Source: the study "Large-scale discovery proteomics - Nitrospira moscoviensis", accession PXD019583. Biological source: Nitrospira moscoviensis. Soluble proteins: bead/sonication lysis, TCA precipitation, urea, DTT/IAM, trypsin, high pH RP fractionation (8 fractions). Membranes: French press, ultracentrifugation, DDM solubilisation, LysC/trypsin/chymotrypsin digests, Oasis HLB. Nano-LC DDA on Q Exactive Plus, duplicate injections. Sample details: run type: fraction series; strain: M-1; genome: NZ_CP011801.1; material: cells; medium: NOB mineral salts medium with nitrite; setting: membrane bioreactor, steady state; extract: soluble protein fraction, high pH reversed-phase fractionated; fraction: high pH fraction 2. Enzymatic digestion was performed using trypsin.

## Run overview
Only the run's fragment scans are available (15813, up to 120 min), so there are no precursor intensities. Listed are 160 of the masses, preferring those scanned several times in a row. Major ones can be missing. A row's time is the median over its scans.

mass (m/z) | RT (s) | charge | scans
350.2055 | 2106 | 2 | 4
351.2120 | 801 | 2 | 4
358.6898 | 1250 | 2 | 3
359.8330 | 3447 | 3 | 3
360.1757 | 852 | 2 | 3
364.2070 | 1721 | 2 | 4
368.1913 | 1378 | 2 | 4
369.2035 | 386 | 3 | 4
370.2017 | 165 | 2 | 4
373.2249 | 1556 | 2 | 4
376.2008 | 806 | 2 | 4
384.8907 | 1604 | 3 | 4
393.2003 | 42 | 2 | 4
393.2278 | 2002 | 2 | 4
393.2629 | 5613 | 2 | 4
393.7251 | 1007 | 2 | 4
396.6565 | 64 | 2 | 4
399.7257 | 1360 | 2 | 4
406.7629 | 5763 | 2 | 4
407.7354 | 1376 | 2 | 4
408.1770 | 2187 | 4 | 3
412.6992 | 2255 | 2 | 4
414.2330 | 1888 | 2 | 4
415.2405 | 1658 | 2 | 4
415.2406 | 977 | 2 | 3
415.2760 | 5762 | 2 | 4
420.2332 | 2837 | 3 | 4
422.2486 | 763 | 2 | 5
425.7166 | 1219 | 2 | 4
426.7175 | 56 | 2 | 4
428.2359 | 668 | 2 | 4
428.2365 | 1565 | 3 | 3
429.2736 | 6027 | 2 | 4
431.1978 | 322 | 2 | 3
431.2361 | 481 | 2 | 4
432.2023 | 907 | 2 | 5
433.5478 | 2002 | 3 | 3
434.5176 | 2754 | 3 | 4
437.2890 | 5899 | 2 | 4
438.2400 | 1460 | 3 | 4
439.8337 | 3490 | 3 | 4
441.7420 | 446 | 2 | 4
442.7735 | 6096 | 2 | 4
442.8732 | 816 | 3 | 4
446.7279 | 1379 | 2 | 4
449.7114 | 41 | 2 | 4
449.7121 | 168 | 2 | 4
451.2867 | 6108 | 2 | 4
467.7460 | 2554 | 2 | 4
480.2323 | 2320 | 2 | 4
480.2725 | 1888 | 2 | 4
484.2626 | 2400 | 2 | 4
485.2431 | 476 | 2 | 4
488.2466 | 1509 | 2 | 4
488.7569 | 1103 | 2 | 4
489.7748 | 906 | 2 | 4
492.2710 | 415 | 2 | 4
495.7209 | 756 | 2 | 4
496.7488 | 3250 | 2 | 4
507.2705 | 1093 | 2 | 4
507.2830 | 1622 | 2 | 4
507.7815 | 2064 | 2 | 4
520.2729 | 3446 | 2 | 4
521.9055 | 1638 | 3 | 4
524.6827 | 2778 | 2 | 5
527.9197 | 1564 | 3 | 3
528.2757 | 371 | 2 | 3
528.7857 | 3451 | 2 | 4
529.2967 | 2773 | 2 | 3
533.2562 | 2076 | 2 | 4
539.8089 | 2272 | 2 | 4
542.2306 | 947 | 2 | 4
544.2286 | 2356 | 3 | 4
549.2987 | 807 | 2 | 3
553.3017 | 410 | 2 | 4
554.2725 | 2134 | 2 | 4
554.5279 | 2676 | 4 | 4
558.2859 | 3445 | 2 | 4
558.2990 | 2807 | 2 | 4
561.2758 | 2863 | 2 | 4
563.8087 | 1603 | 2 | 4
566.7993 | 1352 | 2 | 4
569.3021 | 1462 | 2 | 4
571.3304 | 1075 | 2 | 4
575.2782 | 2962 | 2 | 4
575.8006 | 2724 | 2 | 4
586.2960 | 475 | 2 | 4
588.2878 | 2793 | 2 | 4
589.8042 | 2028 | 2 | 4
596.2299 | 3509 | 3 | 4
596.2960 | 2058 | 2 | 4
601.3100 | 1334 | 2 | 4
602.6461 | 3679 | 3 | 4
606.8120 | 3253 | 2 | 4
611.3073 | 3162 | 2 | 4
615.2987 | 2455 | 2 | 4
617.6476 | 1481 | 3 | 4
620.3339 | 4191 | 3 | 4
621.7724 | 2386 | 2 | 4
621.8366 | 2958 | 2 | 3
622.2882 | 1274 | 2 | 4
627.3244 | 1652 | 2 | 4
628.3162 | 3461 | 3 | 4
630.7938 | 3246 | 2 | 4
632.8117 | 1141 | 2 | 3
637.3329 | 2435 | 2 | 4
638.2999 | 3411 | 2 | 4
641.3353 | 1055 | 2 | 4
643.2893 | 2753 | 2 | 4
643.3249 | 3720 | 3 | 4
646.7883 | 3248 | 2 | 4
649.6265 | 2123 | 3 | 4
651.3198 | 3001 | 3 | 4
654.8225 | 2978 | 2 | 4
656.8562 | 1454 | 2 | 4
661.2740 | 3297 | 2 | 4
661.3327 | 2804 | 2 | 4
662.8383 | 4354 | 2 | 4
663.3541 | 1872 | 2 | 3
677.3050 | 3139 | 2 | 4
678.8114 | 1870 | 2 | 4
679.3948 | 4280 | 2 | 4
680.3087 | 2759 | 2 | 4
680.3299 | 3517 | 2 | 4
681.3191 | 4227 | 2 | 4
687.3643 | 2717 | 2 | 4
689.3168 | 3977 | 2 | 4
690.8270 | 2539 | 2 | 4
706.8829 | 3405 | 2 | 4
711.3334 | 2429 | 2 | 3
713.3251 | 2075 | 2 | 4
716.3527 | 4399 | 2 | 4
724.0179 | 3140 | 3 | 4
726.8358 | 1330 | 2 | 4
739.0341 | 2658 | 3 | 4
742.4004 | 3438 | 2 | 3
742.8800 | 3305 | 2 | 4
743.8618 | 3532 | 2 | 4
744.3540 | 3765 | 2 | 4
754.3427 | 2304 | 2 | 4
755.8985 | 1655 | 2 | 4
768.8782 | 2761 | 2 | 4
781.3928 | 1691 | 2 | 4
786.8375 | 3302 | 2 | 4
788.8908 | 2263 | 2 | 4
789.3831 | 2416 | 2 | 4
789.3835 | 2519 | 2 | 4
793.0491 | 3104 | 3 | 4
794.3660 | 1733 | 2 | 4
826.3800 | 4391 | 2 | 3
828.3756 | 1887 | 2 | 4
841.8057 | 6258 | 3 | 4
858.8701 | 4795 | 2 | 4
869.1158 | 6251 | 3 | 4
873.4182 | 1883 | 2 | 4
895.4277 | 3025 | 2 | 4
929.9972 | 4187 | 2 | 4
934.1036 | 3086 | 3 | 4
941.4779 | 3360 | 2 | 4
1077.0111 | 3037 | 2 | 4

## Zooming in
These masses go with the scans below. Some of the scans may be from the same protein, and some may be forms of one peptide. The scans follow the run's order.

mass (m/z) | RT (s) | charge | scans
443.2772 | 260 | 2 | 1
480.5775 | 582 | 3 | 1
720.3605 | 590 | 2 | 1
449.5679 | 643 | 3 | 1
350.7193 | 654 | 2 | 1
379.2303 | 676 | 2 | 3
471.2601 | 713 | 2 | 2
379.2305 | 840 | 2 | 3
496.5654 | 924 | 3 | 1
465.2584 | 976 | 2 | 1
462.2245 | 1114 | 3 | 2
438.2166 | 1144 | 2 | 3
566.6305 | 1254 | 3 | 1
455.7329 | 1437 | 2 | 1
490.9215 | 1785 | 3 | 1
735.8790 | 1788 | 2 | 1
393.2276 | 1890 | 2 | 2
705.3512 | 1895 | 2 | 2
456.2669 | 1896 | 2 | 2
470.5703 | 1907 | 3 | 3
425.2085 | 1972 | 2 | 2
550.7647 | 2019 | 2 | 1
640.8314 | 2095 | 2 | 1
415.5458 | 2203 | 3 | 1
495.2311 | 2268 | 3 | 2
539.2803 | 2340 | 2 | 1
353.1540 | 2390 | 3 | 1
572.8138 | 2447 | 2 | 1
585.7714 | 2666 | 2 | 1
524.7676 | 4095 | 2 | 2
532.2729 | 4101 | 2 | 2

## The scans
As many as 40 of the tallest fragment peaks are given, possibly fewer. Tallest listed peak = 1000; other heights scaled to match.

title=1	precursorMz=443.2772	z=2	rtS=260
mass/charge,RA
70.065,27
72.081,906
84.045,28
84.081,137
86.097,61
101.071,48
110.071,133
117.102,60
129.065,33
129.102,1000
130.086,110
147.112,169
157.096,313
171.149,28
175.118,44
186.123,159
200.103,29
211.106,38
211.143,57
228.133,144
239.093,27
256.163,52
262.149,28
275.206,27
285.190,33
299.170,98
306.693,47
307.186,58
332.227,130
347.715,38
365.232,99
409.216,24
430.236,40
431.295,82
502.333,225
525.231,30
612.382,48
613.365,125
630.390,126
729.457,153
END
Candidate: GVVQAVGKK
Est. probability: 0.99
From: Co-chaperonin GroES (groS, A0A0K2GAU8)
Fragment matches:
m/z 147.11: y1
m/z 275.21: y2
m/z 332.23: y3
m/z 431.30: y4
m/z 502.33: y5
m/z 630.39: y6
m/z 729.46: y7
m/z 365.23: y7++
m/z 157.10: b2
m/z 256.16: b3
m/z 130.09: y1-NH3
m/z 613.37: y6-NH3
m/z 307.19: y6-NH3++
m/z 129.10: a2
m/z 186.12: int GK
m/z 200.10: int QA
m/z 228.13: int VQ
m/z 285.19: int VGK
m/z 299.17: int VQA
m/z 72.08: V immonium
m/z 84.05: Q-NH3 immonium
m/z 84.08: K-NH3 immonium
m/z 101.07: Q immonium

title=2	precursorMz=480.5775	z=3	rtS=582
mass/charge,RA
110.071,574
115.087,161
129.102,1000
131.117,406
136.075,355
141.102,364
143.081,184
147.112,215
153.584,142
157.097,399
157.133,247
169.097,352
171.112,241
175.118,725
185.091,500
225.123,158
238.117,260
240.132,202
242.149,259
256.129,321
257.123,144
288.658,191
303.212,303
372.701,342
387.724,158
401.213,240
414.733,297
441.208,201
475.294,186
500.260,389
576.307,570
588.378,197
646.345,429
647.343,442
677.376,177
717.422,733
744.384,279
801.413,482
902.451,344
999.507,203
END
Candidate: SPAANPTGPASGEKR
Est. probability: 0.99
From: Sulfatase-modifying factor enzyme-like domain-containing protein (NITMOv2_3784, A0A0K2GGU1)
Fragment matches:
m/z 175.12: y1
m/z 303.21: y2
m/z 576.31: y5
m/z 288.66: y5++
m/z 647.34: y6
m/z 744.38: y7
m/z 372.70: y7++
m/z 801.41: y8
m/z 401.21: y8++
m/z 902.45: y9
m/z 999.51: y10
m/z 500.26: y10++
m/z 185.09: b2
m/z 256.13: b3
m/z 441.21: b5
m/z 238.12: b3-H2O
m/z 157.10: a2
m/z 115.09: int AA-CO
m/z 141.10: int PA-CO
m/z 143.08: int AA
m/z 169.10: int PA
m/z 240.13: int PAA
m/z 257.12: int AAN

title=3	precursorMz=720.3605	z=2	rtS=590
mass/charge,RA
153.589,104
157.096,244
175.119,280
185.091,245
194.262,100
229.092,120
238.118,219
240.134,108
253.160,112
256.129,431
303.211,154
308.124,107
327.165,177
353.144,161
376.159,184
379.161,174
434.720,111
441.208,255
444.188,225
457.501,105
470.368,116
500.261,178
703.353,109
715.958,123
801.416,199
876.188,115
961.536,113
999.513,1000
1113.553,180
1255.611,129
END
Same neutral mass as scan 2, at another charge and at about the same time. Recurring here: that scan's b2, b3, b5, y1, y2, y8, y10 and y10++.
Candidate: SPAANPTGPASGEKR
Est. probability: 0.99
From: Sulfatase-modifying factor enzyme-like domain-containing protein (NITMOv2_3784, A0A0K2GGU1)
Fragment matches:
m/z 175.12: y1
m/z 303.21: y2
m/z 801.42: y8
m/z 999.51: y10
m/z 500.26: y10++
m/z 1113.55: y11
m/z 1255.61: y13
m/z 185.09: b2
m/z 256.13: b3
m/z 327.17: b4
m/z 441.21: b5
m/z 238.12: b3-H2O
m/z 157.10: a2
m/z 240.13: int PAA

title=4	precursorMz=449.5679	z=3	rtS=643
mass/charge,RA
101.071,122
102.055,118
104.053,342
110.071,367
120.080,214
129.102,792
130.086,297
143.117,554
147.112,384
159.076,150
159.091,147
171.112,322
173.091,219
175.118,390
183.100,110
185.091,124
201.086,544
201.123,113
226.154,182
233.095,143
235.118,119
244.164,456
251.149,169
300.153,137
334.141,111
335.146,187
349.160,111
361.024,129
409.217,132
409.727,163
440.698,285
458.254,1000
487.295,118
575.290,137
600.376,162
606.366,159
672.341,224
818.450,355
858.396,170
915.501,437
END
Candidate: VAEMPPDKPHPK selected as M+1
Est. probability: 0.99
From: Uncharacterized protein (NITMOv2_2369, A0A0K2GD43)
Fragment matches:
m/z 147.11: y1
m/z 244.16: y2
m/z 606.37: y5
m/z 818.45: y7
m/z 409.73: y7++
m/z 915.50: y8
m/z 458.25: y8++
m/z 171.11: b2
m/z 300.15: b3
m/z 129.10: y1-H2O
m/z 130.09: y1-NH3
m/z 226.15: y2-H2O
m/z 143.12: a2
m/z 173.09: int AE-CO
m/z 201.09: int AE
m/z 235.12: int PH
m/z 575.29: int PDKPH
m/z 672.34: int PPDKPH
m/z 102.06: E immonium
m/z 104.05: M immonium
m/z 110.07: H immonium

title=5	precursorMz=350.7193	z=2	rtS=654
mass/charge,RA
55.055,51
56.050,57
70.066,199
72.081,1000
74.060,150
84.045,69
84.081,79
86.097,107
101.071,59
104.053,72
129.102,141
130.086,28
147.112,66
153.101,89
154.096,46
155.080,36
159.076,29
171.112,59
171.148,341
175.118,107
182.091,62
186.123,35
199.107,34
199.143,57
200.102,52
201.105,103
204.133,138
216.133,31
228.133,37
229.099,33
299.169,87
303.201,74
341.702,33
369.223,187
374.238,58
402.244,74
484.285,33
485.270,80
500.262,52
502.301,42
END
Candidate: VVQAVGK
Est. probability: 0.99
From: Co-chaperonin GroES (groS, A0A0K2GAU8)
Fragment matches:
m/z 147.11: y1
m/z 204.13: y2
m/z 303.20: y3
m/z 374.24: y4
m/z 502.30: y5
m/z 199.14: b2
m/z 129.10: y1-H2O
m/z 130.09: y1-NH3
m/z 186.12: y2-H2O
m/z 485.27: y5-NH3
m/z 171.15: a2
m/z 171.11: int AV
m/z 200.10: int QA
m/z 228.13: int VQ
m/z 299.17: int VQA
m/z 72.08: V immonium
m/z 84.05: Q-NH3 immonium
m/z 84.08: K-NH3 immonium
m/z 101.07: Q immonium

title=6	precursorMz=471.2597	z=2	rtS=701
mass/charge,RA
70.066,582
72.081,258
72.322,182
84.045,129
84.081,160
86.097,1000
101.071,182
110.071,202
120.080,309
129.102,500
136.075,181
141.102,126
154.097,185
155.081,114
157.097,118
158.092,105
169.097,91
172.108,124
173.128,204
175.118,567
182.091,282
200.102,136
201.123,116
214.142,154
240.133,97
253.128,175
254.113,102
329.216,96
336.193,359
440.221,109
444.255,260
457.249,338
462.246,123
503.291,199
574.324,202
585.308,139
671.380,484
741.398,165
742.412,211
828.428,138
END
Candidate: QAAPASQLR
Est. probability: 0.99
From: lipopolysaccharide heptosyltransferase II (NITMOv2_3518, A0A0K2GG35)
Fragment matches:
m/z 175.12: y1
m/z 503.29: y4
m/z 574.32: y5
m/z 671.38: y6
m/z 336.19: y6++
m/z 742.41: y7
m/z 200.10: b2
m/z 158.09: y1-NH3
m/z 182.09: b2-H2O
m/z 253.13: b3-H2O
m/z 254.11: b3-NH3
m/z 101.07: a1
m/z 172.11: a2
m/z 141.10: int AP-CO
m/z 169.10: int AP
m/z 240.13: int AAP
m/z 70.07: P immonium
m/z 84.05: Q-NH3 immonium
m/z 86.10: L/I immonium

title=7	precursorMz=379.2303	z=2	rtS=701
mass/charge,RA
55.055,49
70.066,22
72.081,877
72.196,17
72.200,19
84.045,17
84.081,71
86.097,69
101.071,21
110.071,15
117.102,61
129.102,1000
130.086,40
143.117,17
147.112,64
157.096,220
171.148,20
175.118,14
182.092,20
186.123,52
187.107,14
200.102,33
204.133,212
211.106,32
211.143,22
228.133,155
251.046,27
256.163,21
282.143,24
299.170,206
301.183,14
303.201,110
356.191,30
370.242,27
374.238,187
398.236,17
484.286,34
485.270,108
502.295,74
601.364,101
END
Compared with scan 5, this peptide measures about 57.02 Da heavier. Shared peaks include that scan's y1, y2, y3, y4 and y5. Shifted by that mass: that scan's b2 to 256.16 (b3 here).
Candidate: GVVQAVGK
Est. probability: 0.99
From: Co-chaperonin GroES (groS, A0A0K2GAU8)
Fragment matches:
m/z 147.11: y1
m/z 204.13: y2
m/z 303.20: y3
m/z 374.24: y4
m/z 502.30: y5
m/z 601.36: y6
m/z 301.18: y6++
m/z 157.10: b2
m/z 256.16: b3
m/z 130.09: y1-NH3
m/z 186.12: y2-H2O
m/z 187.11: y2-NH3
m/z 485.27: y5-NH3
m/z 129.10: a2
m/z 200.10: int QA
m/z 228.13: int VQ
m/z 299.17: int VQA
m/z 356.19: int QAVG
m/z 398.24: int VVQA
m/z 72.08: V immonium
m/z 84.05: Q-NH3 immonium
m/z 84.08: K-NH3 immonium
m/z 101.07: Q immonium

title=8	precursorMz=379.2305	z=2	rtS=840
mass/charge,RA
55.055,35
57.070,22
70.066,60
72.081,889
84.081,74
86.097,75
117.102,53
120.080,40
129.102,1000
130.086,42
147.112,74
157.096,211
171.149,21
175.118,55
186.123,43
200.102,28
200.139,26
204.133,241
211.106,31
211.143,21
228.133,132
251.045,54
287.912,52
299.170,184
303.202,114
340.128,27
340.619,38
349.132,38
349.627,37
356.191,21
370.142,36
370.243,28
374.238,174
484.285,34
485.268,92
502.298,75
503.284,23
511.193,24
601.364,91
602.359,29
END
Same precursor as scan 7, but 2 min later. Recurring here: that scan's b2, y1, y2, y3, y4, y5 and y6.
Candidate: GVVQAVGK
Est. probability: 0.99
From: Co-chaperonin GroES (groS, A0A0K2GAU8)
Fragment matches:
m/z 147.11: y1
m/z 204.13: y2
m/z 303.20: y3
m/z 374.24: y4
m/z 502.30: y5
m/z 601.36: y6
m/z 157.10: b2
m/z 130.09: y1-NH3
m/z 186.12: y2-H2O
m/z 485.27: y5-NH3
m/z 129.10: a2
m/z 200.10: int QA
m/z 200.14: int VQ-CO
m/z 228.13: int VQ
m/z 299.17: int VQA
m/z 356.19: int QAVG
m/z 72.08: V immonium
m/z 84.08: K-NH3 immonium

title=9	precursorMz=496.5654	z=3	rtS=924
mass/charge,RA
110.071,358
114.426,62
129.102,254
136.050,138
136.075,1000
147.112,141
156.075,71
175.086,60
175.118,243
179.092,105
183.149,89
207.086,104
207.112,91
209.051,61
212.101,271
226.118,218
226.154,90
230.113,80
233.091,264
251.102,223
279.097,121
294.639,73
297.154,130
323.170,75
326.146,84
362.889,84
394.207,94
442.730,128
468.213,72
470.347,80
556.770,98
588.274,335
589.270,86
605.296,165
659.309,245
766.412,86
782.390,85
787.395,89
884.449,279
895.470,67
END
Candidate: YDPNNPKAPNSDR
Est. probability: 0.99
From: Transketolase (Tktl, A0A0K2GG43)
Fragment matches:
m/z 175.12: y1
m/z 588.27: y5
m/z 294.64: y5++
m/z 659.31: y6
m/z 787.40: y7
m/z 394.21: y7++
m/z 884.45: y8
m/z 442.73: y8++
m/z 556.77: y10++
m/z 605.30: y11++
m/z 279.10: b2
m/z 251.10: a2
m/z 212.10: int PN
m/z 226.15: int PK
m/z 326.15: int PNN
m/z 136.08: Y immonium

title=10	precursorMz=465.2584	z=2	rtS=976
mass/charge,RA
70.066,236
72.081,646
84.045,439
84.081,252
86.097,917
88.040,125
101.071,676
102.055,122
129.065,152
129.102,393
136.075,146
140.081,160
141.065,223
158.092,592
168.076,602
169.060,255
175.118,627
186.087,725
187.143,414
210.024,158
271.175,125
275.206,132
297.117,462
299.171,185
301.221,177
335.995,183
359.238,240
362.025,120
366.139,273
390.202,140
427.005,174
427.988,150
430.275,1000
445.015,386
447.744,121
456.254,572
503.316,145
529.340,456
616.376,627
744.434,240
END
Candidate: QGQSVAALR
Est. probability: 0.99
From: Bifunctional protein GlmU (glmU, A0A0K2GFU2)
Fragment matches:
m/z 175.12: y1
m/z 359.24: y3
m/z 430.28: y4
m/z 529.34: y5
m/z 616.38: y6
m/z 744.43: y7
m/z 186.09: b2
m/z 271.18: y2-NH3
m/z 168.08: b2-H2O
m/z 169.06: b2-NH3
m/z 297.12: b3-NH3
m/z 101.07: a1
m/z 158.09: a2
m/z 456.25: p-H2O++
m/z 72.08: V immonium
m/z 84.05: Q-NH3 immonium
m/z 86.10: L/I immonium

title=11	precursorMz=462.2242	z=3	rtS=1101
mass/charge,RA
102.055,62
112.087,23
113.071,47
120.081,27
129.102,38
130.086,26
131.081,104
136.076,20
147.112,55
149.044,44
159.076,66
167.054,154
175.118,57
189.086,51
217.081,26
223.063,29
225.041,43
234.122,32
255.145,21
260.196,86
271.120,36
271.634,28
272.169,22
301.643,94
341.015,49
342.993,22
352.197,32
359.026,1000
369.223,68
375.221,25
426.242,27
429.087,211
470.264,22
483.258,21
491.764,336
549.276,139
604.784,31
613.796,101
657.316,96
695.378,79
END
Candidate: ASEDMRPQTPPR
Est. probability: 0.99
From: corrinoid adenosyltransferase (NITMOv2_1603, A0A0K2GBQ9)
Fragment matches:
m/z 175.12: y1
m/z 272.17: y2
m/z 369.22: y3
m/z 470.26: y4
m/z 695.38: y6
m/z 426.24: y7++
m/z 491.76: y8++
m/z 549.28: y9++
m/z 613.80: y10++
m/z 657.32: y11++
m/z 159.08: b2
m/z 255.15: y2-NH3
m/z 352.20: y3-NH3
m/z 131.08: a2
m/z 102.06: E immonium
m/z 112.09: R-NH3 immonium

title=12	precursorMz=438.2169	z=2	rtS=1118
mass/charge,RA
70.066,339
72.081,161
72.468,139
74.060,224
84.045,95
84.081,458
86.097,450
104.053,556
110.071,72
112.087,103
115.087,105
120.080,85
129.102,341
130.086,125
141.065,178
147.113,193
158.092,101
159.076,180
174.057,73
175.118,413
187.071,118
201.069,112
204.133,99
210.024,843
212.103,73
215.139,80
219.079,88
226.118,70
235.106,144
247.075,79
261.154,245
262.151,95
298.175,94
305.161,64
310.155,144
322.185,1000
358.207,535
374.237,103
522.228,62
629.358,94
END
Candidate: MDSALPGGK
Est. probability: 0.99
From: EfeO-type cupredoxin-like domain-containing protein (NITMOv2_4116, A0A0K2GHR1)
Fragment matches:
m/z 147.11: y1
m/z 204.13: y2
m/z 261.15: y3
m/z 358.21: y4
m/z 629.36: y7
m/z 247.08: b2
m/z 129.10: y1-H2O
m/z 130.09: y1-NH3
m/z 219.08: a2
m/z 212.10: int PGG
m/z 70.07: P immonium
m/z 84.08: K-NH3 immonium
m/z 86.10: L/I immonium
m/z 104.05: M immonium

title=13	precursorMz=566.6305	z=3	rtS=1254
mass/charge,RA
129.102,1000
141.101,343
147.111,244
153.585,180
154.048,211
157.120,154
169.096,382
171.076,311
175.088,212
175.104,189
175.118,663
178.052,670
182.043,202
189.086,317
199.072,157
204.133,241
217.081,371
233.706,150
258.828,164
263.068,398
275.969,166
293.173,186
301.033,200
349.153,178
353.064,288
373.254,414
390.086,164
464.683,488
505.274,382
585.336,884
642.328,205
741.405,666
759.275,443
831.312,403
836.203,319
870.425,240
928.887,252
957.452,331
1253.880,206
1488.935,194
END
Candidate: SEGETREPVKPDVVR
Est. probability: 0.90
From: Uncharacterized protein (NITMOv2_2520, A0A0K2GDB6)
Fragment matches:
m/z 175.12: y1
m/z 373.25: y3
m/z 585.34: y5
m/z 293.17: y5++
m/z 741.41: y13++
m/z 217.08: b2
m/z 199.07: b2-H2O
m/z 189.09: a2

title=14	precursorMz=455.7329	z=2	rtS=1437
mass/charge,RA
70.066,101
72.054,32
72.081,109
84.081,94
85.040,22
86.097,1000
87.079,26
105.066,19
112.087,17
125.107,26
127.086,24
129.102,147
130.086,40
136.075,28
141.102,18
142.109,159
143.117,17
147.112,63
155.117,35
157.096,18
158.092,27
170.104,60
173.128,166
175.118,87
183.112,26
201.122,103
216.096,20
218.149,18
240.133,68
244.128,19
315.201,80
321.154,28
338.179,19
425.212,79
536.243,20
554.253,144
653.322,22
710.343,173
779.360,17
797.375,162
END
Candidate: LSGVESYR
Est. probability: 0.99
From: Plasmid stabilization system protein (NITMOv2_1736, A0A0K2GB09)
Fragment matches:
m/z 175.12: y1
m/z 338.18: y2
m/z 425.21: y3
m/z 554.25: y4
m/z 653.32: y5
m/z 710.34: y6
m/z 797.38: y7
m/z 201.12: b2
m/z 158.09: y1-NH3
m/z 321.15: y2-NH3
m/z 536.24: y4-H2O
m/z 779.36: y7-H2O
m/z 183.11: b2-H2O
m/z 240.13: b3-H2O
m/z 173.13: a2
m/z 129.10: int GV-CO
m/z 157.10: int GV
m/z 244.13: int SGV
m/z 72.08: V immonium
m/z 86.10: L/I immonium
m/z 112.09: R-NH3 immonium
m/z 136.08: Y immonium

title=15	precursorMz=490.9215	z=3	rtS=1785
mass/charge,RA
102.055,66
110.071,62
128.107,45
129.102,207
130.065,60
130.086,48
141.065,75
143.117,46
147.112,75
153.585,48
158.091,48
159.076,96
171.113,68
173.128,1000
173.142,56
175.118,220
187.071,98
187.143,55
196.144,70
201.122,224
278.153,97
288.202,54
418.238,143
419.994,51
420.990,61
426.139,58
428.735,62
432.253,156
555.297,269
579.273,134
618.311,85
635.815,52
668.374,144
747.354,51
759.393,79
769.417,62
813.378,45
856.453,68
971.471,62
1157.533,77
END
Candidate: TVIGEDSTIHSGVR
Est. probability: 0.99
From: Bifunctional protein GlmU (glmU, A0A0K2GFU2)
Fragment matches:
m/z 175.12: y1
m/z 418.24: y4
m/z 555.30: y5
m/z 278.15: y5++
m/z 668.37: y6
m/z 769.42: y7
m/z 856.45: y8
m/z 428.74: y8++
m/z 971.47: y9
m/z 1157.53: y11
m/z 579.27: y11++
m/z 635.82: y12++
m/z 201.12: b2
m/z 158.09: y1-NH3
m/z 173.13: a2
m/z 143.12: int IG-CO
m/z 159.08: int GE-CO
m/z 171.11: int IG
m/z 187.07: int GE
m/z 102.06: E immonium
m/z 110.07: H immonium

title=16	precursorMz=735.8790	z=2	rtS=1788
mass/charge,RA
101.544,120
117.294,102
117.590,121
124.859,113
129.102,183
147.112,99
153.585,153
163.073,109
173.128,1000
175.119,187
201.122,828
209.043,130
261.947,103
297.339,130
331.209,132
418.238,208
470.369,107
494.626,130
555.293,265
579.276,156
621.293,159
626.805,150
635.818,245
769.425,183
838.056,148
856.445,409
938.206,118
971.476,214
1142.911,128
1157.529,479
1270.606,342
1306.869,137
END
Same neutral mass as scan 15, at another charge and at about the same time. Recurring here: scan 15's y4, y5, y7, y8, y9, y11, y11++ and y12++.
Candidate: TVIGEDSTIHSGVR
Est. probability: 0.99
From: Bifunctional protein GlmU (glmU, A0A0K2GFU2)
Fragment matches:
m/z 175.12: y1
m/z 331.21: y3
m/z 418.24: y4
m/z 555.29: y5
m/z 769.43: y7
m/z 856.45: y8
m/z 971.48: y9
m/z 1157.53: y11
m/z 579.28: y11++
m/z 1270.61: y12
m/z 635.82: y12++
m/z 201.12: b2
m/z 626.81: y12-H2O++
m/z 173.13: a2

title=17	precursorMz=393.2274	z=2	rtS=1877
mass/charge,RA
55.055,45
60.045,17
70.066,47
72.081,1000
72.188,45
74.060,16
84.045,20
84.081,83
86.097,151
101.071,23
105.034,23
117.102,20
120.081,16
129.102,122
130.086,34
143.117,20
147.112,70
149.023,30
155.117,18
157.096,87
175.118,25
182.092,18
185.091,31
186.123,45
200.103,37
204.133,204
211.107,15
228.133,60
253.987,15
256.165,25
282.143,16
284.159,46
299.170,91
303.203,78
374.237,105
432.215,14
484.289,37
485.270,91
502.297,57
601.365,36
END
Compared with scan 8, the neutral mass is about 27.99 Da heavier. Shared peaks include that scan's y1, y2, y3, y4, y5 and y6. Moved by the same mass: scan 8's b2 to 185.09.
Candidate: (+27.99)-GVVQAVGK
Est. probability: 0.90
From: Co-chaperonin GroES (groS, A0A0K2GAU8)
Fragment matches:
m/z 147.11: y1
m/z 204.13: y2
m/z 303.20: y3
m/z 374.24: y4
m/z 502.30: y5
m/z 601.37: y6
m/z 185.09: b2
m/z 284.16: b3
m/z 129.10: y1-H2O
m/z 130.09: y1-NH3
m/z 186.12: y2-H2O
m/z 485.27: y5-NH3
m/z 157.10: a2
m/z 256.17: a3
m/z 200.10: int QA
m/z 228.13: int VQ
m/z 299.17: int VQA
m/z 72.08: V immonium
m/z 84.05: Q-NH3 immonium
m/z 84.08: K-NH3 immonium
m/z 101.07: Q immonium

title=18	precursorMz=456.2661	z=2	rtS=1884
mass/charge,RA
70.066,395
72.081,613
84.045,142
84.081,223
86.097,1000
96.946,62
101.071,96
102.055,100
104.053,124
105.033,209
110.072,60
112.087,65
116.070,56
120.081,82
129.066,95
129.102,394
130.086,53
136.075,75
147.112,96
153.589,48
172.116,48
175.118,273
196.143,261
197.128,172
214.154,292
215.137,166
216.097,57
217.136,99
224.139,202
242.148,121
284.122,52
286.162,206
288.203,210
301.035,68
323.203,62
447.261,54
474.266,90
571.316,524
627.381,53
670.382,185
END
Candidate: QIVPGEIR
Est. probability: 0.99
From: EfeO-type cupredoxin-like domain-containing protein (NITMOv2_4116, A0A0K2GHR1)
Fragment matches:
m/z 175.12: y1
m/z 288.20: y2
m/z 474.27: y4
m/z 571.32: y5
m/z 286.16: y5++
m/z 670.38: y6
m/z 242.15: b2
m/z 224.14: b2-H2O
m/z 323.20: b3-H2O
m/z 101.07: a1
m/z 214.15: a2
m/z 447.26: p-H2O++
m/z 197.13: int VP
m/z 284.12: int PGE
m/z 70.07: P immonium
m/z 72.08: V immonium
m/z 84.05: E-H2O immonium
m/z 86.10: L/I immonium
m/z 102.06: E immonium
m/z 112.09: R-NH3 immonium

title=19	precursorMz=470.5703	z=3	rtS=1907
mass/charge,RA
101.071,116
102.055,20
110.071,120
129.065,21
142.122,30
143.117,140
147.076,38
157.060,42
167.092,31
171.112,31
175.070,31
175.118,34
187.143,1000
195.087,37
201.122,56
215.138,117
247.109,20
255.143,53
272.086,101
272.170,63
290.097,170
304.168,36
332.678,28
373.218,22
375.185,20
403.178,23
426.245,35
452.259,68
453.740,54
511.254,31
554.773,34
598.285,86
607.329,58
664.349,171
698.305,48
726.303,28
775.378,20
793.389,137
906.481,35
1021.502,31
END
Candidate: TLSSDLEGHPTPR
Est. probability: 0.99
From: Transketolase (Tktl, A0A0K2GG43)
Fragment matches:
m/z 175.12: y1
m/z 272.17: y2
m/z 373.22: y3
m/z 607.33: y5
m/z 304.17: y5++
m/z 664.35: y6
m/z 332.68: y6++
m/z 793.39: y7
m/z 906.48: y8
m/z 453.74: y8++
m/z 1021.50: y9
m/z 511.25: y9++
m/z 554.77: y10++
m/z 598.29: y11++
m/z 215.14: b2
m/z 255.14: y2-NH3
m/z 452.26: y4-H2O
m/z 775.38: y7-H2O
m/z 187.14: a2
m/z 147.08: int SS-CO
m/z 157.06: int SS-H2O
m/z 167.09: int GH-CO
m/z 175.07: int SS
m/z 195.09: int GH
m/z 201.12: int LS
m/z 272.09: int SSD-H2O
m/z 290.10: int SSD
m/z 403.18: int LSSD
m/z 102.06: E immonium
m/z 110.07: H immonium

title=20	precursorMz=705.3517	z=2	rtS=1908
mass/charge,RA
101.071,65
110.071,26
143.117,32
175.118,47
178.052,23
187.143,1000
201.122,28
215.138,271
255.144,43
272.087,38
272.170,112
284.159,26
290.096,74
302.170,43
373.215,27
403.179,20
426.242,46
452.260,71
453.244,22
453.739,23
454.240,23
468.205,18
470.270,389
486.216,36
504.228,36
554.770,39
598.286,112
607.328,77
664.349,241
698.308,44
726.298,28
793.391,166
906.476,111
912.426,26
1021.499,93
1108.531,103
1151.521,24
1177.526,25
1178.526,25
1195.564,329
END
Same neutral mass as scan 19, in a different charge state and at about the same time. Recurring here: that scan's y5, y6, y7, y8, y8++, y9, y10++ and y11++.
Candidate: TLSSDLEGHPTPR
Est. probability: 0.99
From: Transketolase (Tktl, A0A0K2GG43)
Fragment matches:
m/z 175.12: y1
m/z 272.17: y2
m/z 373.22: y3
m/z 470.27: y4
m/z 607.33: y5
m/z 664.35: y6
m/z 793.39: y7
m/z 906.48: y8
m/z 453.74: y8++
m/z 1021.50: y9
m/z 1108.53: y10
m/z 554.77: y10++
m/z 1195.56: y11
m/z 598.29: y11++
m/z 215.14: b2
m/z 302.17: b3
m/z 504.23: b5
m/z 255.14: y2-NH3
m/z 452.26: y4-H2O
m/z 453.24: y4-NH3
m/z 284.16: b3-H2O
m/z 486.22: b5-H2O
m/z 187.14: a2
m/z 201.12: int LS
m/z 272.09: int SSD-H2O
m/z 290.10: int SSD
m/z 403.18: int LSSD
m/z 110.07: H immonium
m/z 454.24: y8++ 13C

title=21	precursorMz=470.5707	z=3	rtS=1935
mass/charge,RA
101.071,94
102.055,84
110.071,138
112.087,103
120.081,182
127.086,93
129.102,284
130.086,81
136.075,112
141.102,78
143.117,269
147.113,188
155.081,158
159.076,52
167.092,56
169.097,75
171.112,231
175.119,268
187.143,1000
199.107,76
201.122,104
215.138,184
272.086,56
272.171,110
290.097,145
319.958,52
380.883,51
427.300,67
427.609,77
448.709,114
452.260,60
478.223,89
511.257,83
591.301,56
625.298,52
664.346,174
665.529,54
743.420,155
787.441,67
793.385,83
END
The same precursor as scan 19 and at about the same time. Shared peaks include that scan's b2, y1, y2, y6, y7 and y9++.
Candidate: TLSSDLEGHPTPR
Est. probability: 0.99
From: Transketolase (Tktl, A0A0K2GG43)
Fragment matches:
m/z 175.12: y1
m/z 272.17: y2
m/z 664.35: y6
m/z 793.39: y7
m/z 511.26: y9++
m/z 215.14: b2
m/z 452.26: y4-H2O
m/z 187.14: a2
m/z 272.09: int SSD-H2O
m/z 290.10: int SSD
m/z 102.06: E immonium
m/z 110.07: H immonium
m/z 112.09: R-NH3 immonium

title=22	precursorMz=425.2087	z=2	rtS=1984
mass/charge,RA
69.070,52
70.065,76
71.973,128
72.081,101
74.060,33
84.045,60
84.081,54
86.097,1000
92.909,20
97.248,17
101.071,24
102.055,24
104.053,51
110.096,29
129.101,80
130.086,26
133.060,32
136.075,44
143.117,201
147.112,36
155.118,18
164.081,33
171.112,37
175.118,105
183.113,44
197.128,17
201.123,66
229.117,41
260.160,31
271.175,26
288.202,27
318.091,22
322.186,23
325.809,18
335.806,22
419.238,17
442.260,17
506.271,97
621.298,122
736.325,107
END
Candidate: IDDSMLR
Est. probability: 0.99
From: Metal-dependent carboxypeptidase (NITMOv2_0918, A0A0K2G9S9)
Fragment matches:
m/z 175.12: y1
m/z 288.20: y2
m/z 419.24: y3
m/z 506.27: y4
m/z 621.30: y5
m/z 736.33: y6
m/z 229.12: b2
m/z 271.18: y2-NH3
m/z 201.12: a2
m/z 318.09: int DDS
m/z 86.10: L/I immonium
m/z 104.05: M immonium

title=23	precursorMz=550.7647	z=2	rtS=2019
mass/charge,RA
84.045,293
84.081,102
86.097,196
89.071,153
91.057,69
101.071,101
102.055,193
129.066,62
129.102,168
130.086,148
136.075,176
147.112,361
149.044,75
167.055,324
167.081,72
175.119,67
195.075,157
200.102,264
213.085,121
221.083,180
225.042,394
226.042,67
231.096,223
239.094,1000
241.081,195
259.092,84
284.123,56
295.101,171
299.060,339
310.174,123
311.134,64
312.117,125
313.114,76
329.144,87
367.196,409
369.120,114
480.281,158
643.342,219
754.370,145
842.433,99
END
Candidate: EEAQYLGYK
Est. probability: 0.99
From: Metal-dependent carboxypeptidase (NITMOv2_0918, A0A0K2G9S9)
Fragment matches:
m/z 147.11: y1
m/z 310.17: y2
m/z 367.20: y3
m/z 480.28: y4
m/z 643.34: y5
m/z 842.43: y7
m/z 259.09: b2
m/z 129.10: y1-H2O
m/z 130.09: y1-NH3
m/z 754.37: y6-NH3
m/z 241.08: b2-H2O
m/z 312.12: b3-H2O
m/z 102.06: a1
m/z 231.10: a2
m/z 311.13: int EAQ-H2O
m/z 329.14: int EAQ
m/z 84.05: E-H2O immonium
m/z 84.08: K-NH3 immonium
m/z 86.10: L/I immonium
m/z 101.07: Q immonium
m/z 136.08: Y immonium

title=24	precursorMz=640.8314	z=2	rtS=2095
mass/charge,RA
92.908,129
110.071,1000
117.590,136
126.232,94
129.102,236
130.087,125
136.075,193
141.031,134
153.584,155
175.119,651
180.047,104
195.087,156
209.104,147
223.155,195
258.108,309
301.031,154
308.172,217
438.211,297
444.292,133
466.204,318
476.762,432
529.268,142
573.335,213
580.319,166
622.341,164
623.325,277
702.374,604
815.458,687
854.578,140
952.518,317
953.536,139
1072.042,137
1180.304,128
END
Candidate: ADAAHIEEAVVR
Est. probability: 0.99
From: tRNA pseudouridine synthase B (truB, A0A0K2GIZ8)
Fragment matches:
m/z 175.12: y1
m/z 444.29: y4
m/z 573.34: y5
m/z 702.37: y6
m/z 815.46: y7
m/z 952.52: y8
m/z 476.76: y8++
m/z 258.11: b3
m/z 466.20: b5
m/z 438.21: a5
m/z 209.10: int AH
m/z 110.07: H immonium

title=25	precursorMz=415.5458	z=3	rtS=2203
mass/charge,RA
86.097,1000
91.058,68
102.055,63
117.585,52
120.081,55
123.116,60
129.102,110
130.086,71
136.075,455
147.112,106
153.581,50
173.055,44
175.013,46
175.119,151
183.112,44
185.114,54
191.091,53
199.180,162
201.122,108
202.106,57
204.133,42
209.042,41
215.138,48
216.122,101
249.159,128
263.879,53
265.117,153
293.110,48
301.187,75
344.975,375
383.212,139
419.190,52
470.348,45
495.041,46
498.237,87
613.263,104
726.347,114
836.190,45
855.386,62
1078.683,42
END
Candidate: ILYEIDDHAR
Est. probability: 0.99
From: Plasmid stabilization system protein (NITMOv2_1736, A0A0K2GB09)
Fragment matches:
m/z 175.12: y1
m/z 383.21: y3
m/z 498.24: y4
m/z 613.26: y5
m/z 726.35: y6
m/z 855.39: y7
m/z 419.19: y7-H2O++
m/z 199.18: a2
m/z 265.12: int YE-CO
m/z 293.11: int YE
m/z 86.10: L/I immonium
m/z 102.06: E immonium
m/z 136.08: Y immonium

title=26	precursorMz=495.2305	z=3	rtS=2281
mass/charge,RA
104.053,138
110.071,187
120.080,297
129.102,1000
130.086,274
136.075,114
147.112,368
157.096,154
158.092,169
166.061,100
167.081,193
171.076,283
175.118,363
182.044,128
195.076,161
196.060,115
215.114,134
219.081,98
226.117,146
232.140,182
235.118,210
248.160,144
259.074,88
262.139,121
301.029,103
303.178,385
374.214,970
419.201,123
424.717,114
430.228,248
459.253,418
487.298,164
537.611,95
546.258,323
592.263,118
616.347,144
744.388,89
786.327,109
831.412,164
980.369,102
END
Candidate: EM(+15.99)PHLEDEIAAGR
Est. probability: 0.99
From: Metal-dependent carboxypeptidase (NITMOv2_0918, A0A0K2G9S9)
Fragment matches:
m/z 175.12: y1
m/z 232.14: y2
m/z 303.18: y3
m/z 374.21: y4
m/z 487.30: y5
m/z 616.35: y6
m/z 158.09: y1-NH3
m/z 215.11: y2-NH3
m/z 259.07: b2-H2O
m/z 104.05: M immonium
m/z 110.07: H immonium

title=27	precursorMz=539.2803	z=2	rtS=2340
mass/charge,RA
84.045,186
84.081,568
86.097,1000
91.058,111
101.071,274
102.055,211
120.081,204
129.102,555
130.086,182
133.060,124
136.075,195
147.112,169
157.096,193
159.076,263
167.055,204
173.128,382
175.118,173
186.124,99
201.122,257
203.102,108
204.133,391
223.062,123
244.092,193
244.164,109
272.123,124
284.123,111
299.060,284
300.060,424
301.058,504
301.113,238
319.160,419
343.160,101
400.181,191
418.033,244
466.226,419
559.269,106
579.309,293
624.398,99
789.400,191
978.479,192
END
Candidate: VGDQVLFD(+57.02)K
Est. probability: 0.75
From: Co-chaperonin GroES (groS, A0A0K2GAU8), if the peptide is right
Fragment matches:
m/z 147.11: y1
m/z 319.16: y2
m/z 466.23: y3
m/z 579.31: y4
m/z 978.48: y8
m/z 157.10: b2
m/z 272.12: b3
m/z 400.18: b4
m/z 130.09: y1-NH3
m/z 789.40: y6-NH3
m/z 129.10: a2
m/z 244.09: int DQ
m/z 301.11: int GDQ
m/z 343.16: int DQV
m/z 84.05: Q-NH3 immonium
m/z 84.08: K-NH3 immonium
m/z 86.10: L/I immonium
m/z 101.07: Q immonium
m/z 120.08: F immonium

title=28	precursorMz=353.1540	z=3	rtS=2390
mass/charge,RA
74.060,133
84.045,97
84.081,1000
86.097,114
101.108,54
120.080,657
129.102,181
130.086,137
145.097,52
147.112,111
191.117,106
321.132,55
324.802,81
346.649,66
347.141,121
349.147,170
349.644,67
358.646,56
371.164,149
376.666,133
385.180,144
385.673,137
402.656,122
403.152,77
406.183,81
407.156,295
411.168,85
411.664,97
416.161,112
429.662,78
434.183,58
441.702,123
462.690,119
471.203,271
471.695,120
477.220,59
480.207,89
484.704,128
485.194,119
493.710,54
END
Candidate: unidentified

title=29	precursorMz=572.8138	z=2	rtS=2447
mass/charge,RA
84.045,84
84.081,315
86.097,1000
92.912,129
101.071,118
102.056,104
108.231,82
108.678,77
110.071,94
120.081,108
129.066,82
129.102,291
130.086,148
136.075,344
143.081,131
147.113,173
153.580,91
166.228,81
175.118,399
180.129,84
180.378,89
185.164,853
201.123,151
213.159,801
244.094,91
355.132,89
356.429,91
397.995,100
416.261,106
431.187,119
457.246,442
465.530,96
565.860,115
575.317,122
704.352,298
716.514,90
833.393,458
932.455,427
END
Candidate: VLVEESELAR
Est. probability: 0.98
From: DUF2007 domain-containing protein (NITMOv2_2370, A0A0K2GCU9)
Fragment matches:
m/z 175.12: y1
m/z 575.32: y5
m/z 704.35: y6
m/z 833.39: y7
m/z 932.46: y8
m/z 213.16: b2
m/z 185.16: a2
m/z 84.05: E-H2O immonium
m/z 86.10: L/I immonium
m/z 102.06: E immonium

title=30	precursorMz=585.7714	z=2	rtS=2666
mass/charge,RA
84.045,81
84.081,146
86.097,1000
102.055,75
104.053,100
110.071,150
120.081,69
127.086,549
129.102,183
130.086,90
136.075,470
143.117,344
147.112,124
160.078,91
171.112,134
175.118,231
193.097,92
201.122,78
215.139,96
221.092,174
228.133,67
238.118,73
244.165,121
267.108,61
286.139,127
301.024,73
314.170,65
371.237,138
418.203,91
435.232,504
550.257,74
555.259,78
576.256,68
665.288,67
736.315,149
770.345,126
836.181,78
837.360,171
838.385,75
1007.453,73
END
Candidate: YGLTADDPYR
Est. probability: 0.99
From: Putative pentaheme cytochrome c (NITMOv2_3598, A0A0K2GGB1)
Fragment matches:
m/z 175.12: y1
m/z 550.26: y4
m/z 665.29: y5
m/z 837.36: y7
m/z 221.09: b2
m/z 736.32: b7
m/z 418.20: y3-NH3
m/z 193.10: a2
m/z 143.12: int GL-CO
m/z 171.11: int GL
m/z 215.14: int LT
m/z 86.10: L/I immonium
m/z 136.08: Y immonium

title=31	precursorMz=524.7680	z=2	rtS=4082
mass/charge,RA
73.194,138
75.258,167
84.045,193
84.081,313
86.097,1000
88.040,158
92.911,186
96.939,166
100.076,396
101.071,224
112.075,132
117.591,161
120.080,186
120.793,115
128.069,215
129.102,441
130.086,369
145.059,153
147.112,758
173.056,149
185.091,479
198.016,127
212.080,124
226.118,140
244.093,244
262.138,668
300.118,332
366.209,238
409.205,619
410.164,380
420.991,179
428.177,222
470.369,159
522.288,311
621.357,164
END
Candidate: (+27.99)-VGDQVLFDK
Est. probability: 0.90
From: Co-chaperonin GroES (groS, A0A0K2GAU8)
Fragment matches:
m/z 147.11: y1
m/z 262.14: y2
m/z 409.21: y3
m/z 522.29: y4
m/z 621.36: y5
m/z 128.07: b1
m/z 185.09: b2
m/z 300.12: b3
m/z 428.18: b4
m/z 129.10: y1-H2O
m/z 130.09: y1-NH3
m/z 366.21: y6-H2O++
m/z 410.16: b4-H2O
m/z 100.08: a1
m/z 145.06: int GD-CO
m/z 173.06: int GD
m/z 244.09: int DQ
m/z 84.05: Q-NH3 immonium
m/z 84.08: K-NH3 immonium
m/z 86.10: L/I immonium
m/z 88.04: D immonium
m/z 101.07: Q immonium
m/z 120.08: F immonium

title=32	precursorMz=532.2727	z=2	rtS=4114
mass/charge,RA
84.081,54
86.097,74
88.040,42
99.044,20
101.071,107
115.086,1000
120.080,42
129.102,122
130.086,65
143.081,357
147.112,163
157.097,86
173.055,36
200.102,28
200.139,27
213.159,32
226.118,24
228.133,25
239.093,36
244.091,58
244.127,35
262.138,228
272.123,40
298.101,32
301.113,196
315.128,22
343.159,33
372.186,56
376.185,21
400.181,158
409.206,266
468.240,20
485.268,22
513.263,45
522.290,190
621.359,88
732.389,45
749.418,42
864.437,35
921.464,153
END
Compared with scan 31, the neutral mass is about 15.01 Da heavier. Shared peaks include that scan's y1, y2, y3, y4 and y5. Shifted by that mass: that scan's b1 to 143.08, b2 to 200.10, b3 to 315.13.
Candidate: (+43.01)-VGDQVLFDK
Est. probability: 0.85
From: Co-chaperonin GroES (groS, A0A0K2GAU8)
Fragment matches:
m/z 147.11: y1
m/z 262.14: y2
m/z 409.21: y3
m/z 522.29: y4
m/z 621.36: y5
m/z 749.42: y6
m/z 864.44: y7
m/z 921.46: y8
m/z 143.08: b1
m/z 200.10: b2
m/z 315.13: b3
m/z 129.10: y1-H2O
m/z 130.09: y1-NH3
m/z 244.13: y2-H2O
m/z 732.39: y6-NH3
m/z 115.09: a1
m/z 173.06: int GD
m/z 200.14: int QV-CO
m/z 213.16: int VL
m/z 228.13: int QV
m/z 244.09: int DQ
m/z 301.11: int GDQ
m/z 343.16: int DQV
m/z 376.19: int LFD
m/z 400.18: int GDQV
m/z 84.08: K-NH3 immonium
m/z 86.10: L/I immonium
m/z 88.04: D immonium
m/z 101.07: Q immonium
m/z 120.08: F immonium

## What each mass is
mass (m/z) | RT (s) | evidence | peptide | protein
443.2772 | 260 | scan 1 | GVVQAVGKK | groS
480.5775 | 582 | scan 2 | SPAANPTGPASGEKR | Sulfatase-modifying factor enzyme-like domain-containing protein (A0A0K2GGU1)
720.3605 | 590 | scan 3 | SPAANPTGPASGEKR | Sulfatase-modifying factor enzyme-like domain-containing protein (A0A0K2GGU1)
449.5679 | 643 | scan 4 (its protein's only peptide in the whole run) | VAEMPPDKPHPK selected as M+1 | Uncharacterized protein (A0A0K2GD43) (rests on one peptide)
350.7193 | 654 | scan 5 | VVQAVGK | groS
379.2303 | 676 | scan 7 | GVVQAVGK | groS
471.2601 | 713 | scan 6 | QAAPASQLR | lipopolysaccharide heptosyltransferase II (A0A0K2GG35)
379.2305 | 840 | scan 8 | GVVQAVGK | groS
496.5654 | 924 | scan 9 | YDPNNPKAPNSDR | Tktl
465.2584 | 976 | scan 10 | QGQSVAALR | glmU
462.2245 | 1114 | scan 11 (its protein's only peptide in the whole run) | ASEDMRPQTPPR | corrinoid adenosyltransferase (A0A0K2GBQ9) (rests on one peptide)
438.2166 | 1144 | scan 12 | MDSALPGGK | EfeO-type cupredoxin-like domain-containing protein (A0A0K2GHR1)
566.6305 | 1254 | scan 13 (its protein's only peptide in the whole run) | SEGETREPVKPDVVR | Uncharacterized protein (A0A0K2GDB6) (rests on one peptide)
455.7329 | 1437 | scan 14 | LSGVESYR | Plasmid stabilization system protein (A0A0K2GB09)
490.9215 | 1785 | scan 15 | TVIGEDSTIHSGVR | glmU
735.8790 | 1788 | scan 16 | TVIGEDSTIHSGVR | glmU
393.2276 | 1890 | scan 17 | (+27.99)-GVVQAVGK | groS
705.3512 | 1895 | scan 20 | TLSSDLEGHPTPR | Tktl
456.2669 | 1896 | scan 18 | QIVPGEIR | EfeO-type cupredoxin-like domain-containing protein (A0A0K2GHR1)
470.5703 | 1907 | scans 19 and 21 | TLSSDLEGHPTPR | Tktl
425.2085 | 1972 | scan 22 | IDDSMLR | Metal-dependent carboxypeptidase (A0A0K2G9S9)
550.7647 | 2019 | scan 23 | EEAQYLGYK | Metal-dependent carboxypeptidase (A0A0K2G9S9)
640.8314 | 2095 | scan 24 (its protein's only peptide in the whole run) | ADAAHIEEAVVR | truB (rests on one peptide)
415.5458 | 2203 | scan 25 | ILYEIDDHAR | Plasmid stabilization system protein (A0A0K2GB09)
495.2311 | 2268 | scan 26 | EM(+15.99)PHLEDEIAAGR | Metal-dependent carboxypeptidase (A0A0K2G9S9)
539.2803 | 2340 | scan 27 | VGDQVLFD(+57.02)K (uncertain) | groS, if the peptide is right
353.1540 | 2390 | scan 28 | not assigned | -
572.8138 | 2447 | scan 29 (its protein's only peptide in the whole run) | VLVEESELAR | DUF2007 domain-containing protein (A0A0K2GCU9) (rests on one peptide)
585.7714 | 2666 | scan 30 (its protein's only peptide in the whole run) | YGLTADDPYR | Putative pentaheme cytochrome c (A0A0K2GGB1) (rests on one peptide)
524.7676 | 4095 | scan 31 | (+27.99)-VGDQVLFDK | groS
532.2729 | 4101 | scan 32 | (+43.01)-VGDQVLFDK | groS

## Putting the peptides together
- Scans 1, 5, 7, 8, 17, 31 and 32: 4 peptides of Co-chaperonin GroES (groS, A0A0K2GAU8). These scans cover residues 50-58 and 64-72 of its 99 residues. Scan 27 may belong here too.
- Scans 9, 19, 20 and 21: 2 peptides of Transketolase (Tktl, A0A0K2GG43). These scans cover residues 57-69 and 101-113 of its 621 residues.
- Scans 10, 15 and 16: 2 peptides of Bifunctional protein GlmU (glmU, A0A0K2GFU2). These scans cover residues 235-243 and 311-324 of its 521 residues.
- Scans 12 and 18: 2 peptides of EfeO-type cupredoxin-like domain-containing protein (NITMOv2_4116, A0A0K2GHR1). These scans cover residues 115-131 of its 138 residues.
- Scans 14 and 25: 2 peptides of Plasmid stabilization system protein (NITMOv2_1736, A0A0K2GB09). These scans cover residues 45-52 and 60-69 of its 84 residues.
- Scans 22, 23 and 26: 3 peptides of Metal-dependent carboxypeptidase (NITMOv2_0918, A0A0K2G9S9). These scans cover residues 151-159, 204-210 and 446-458 of its 510 residues.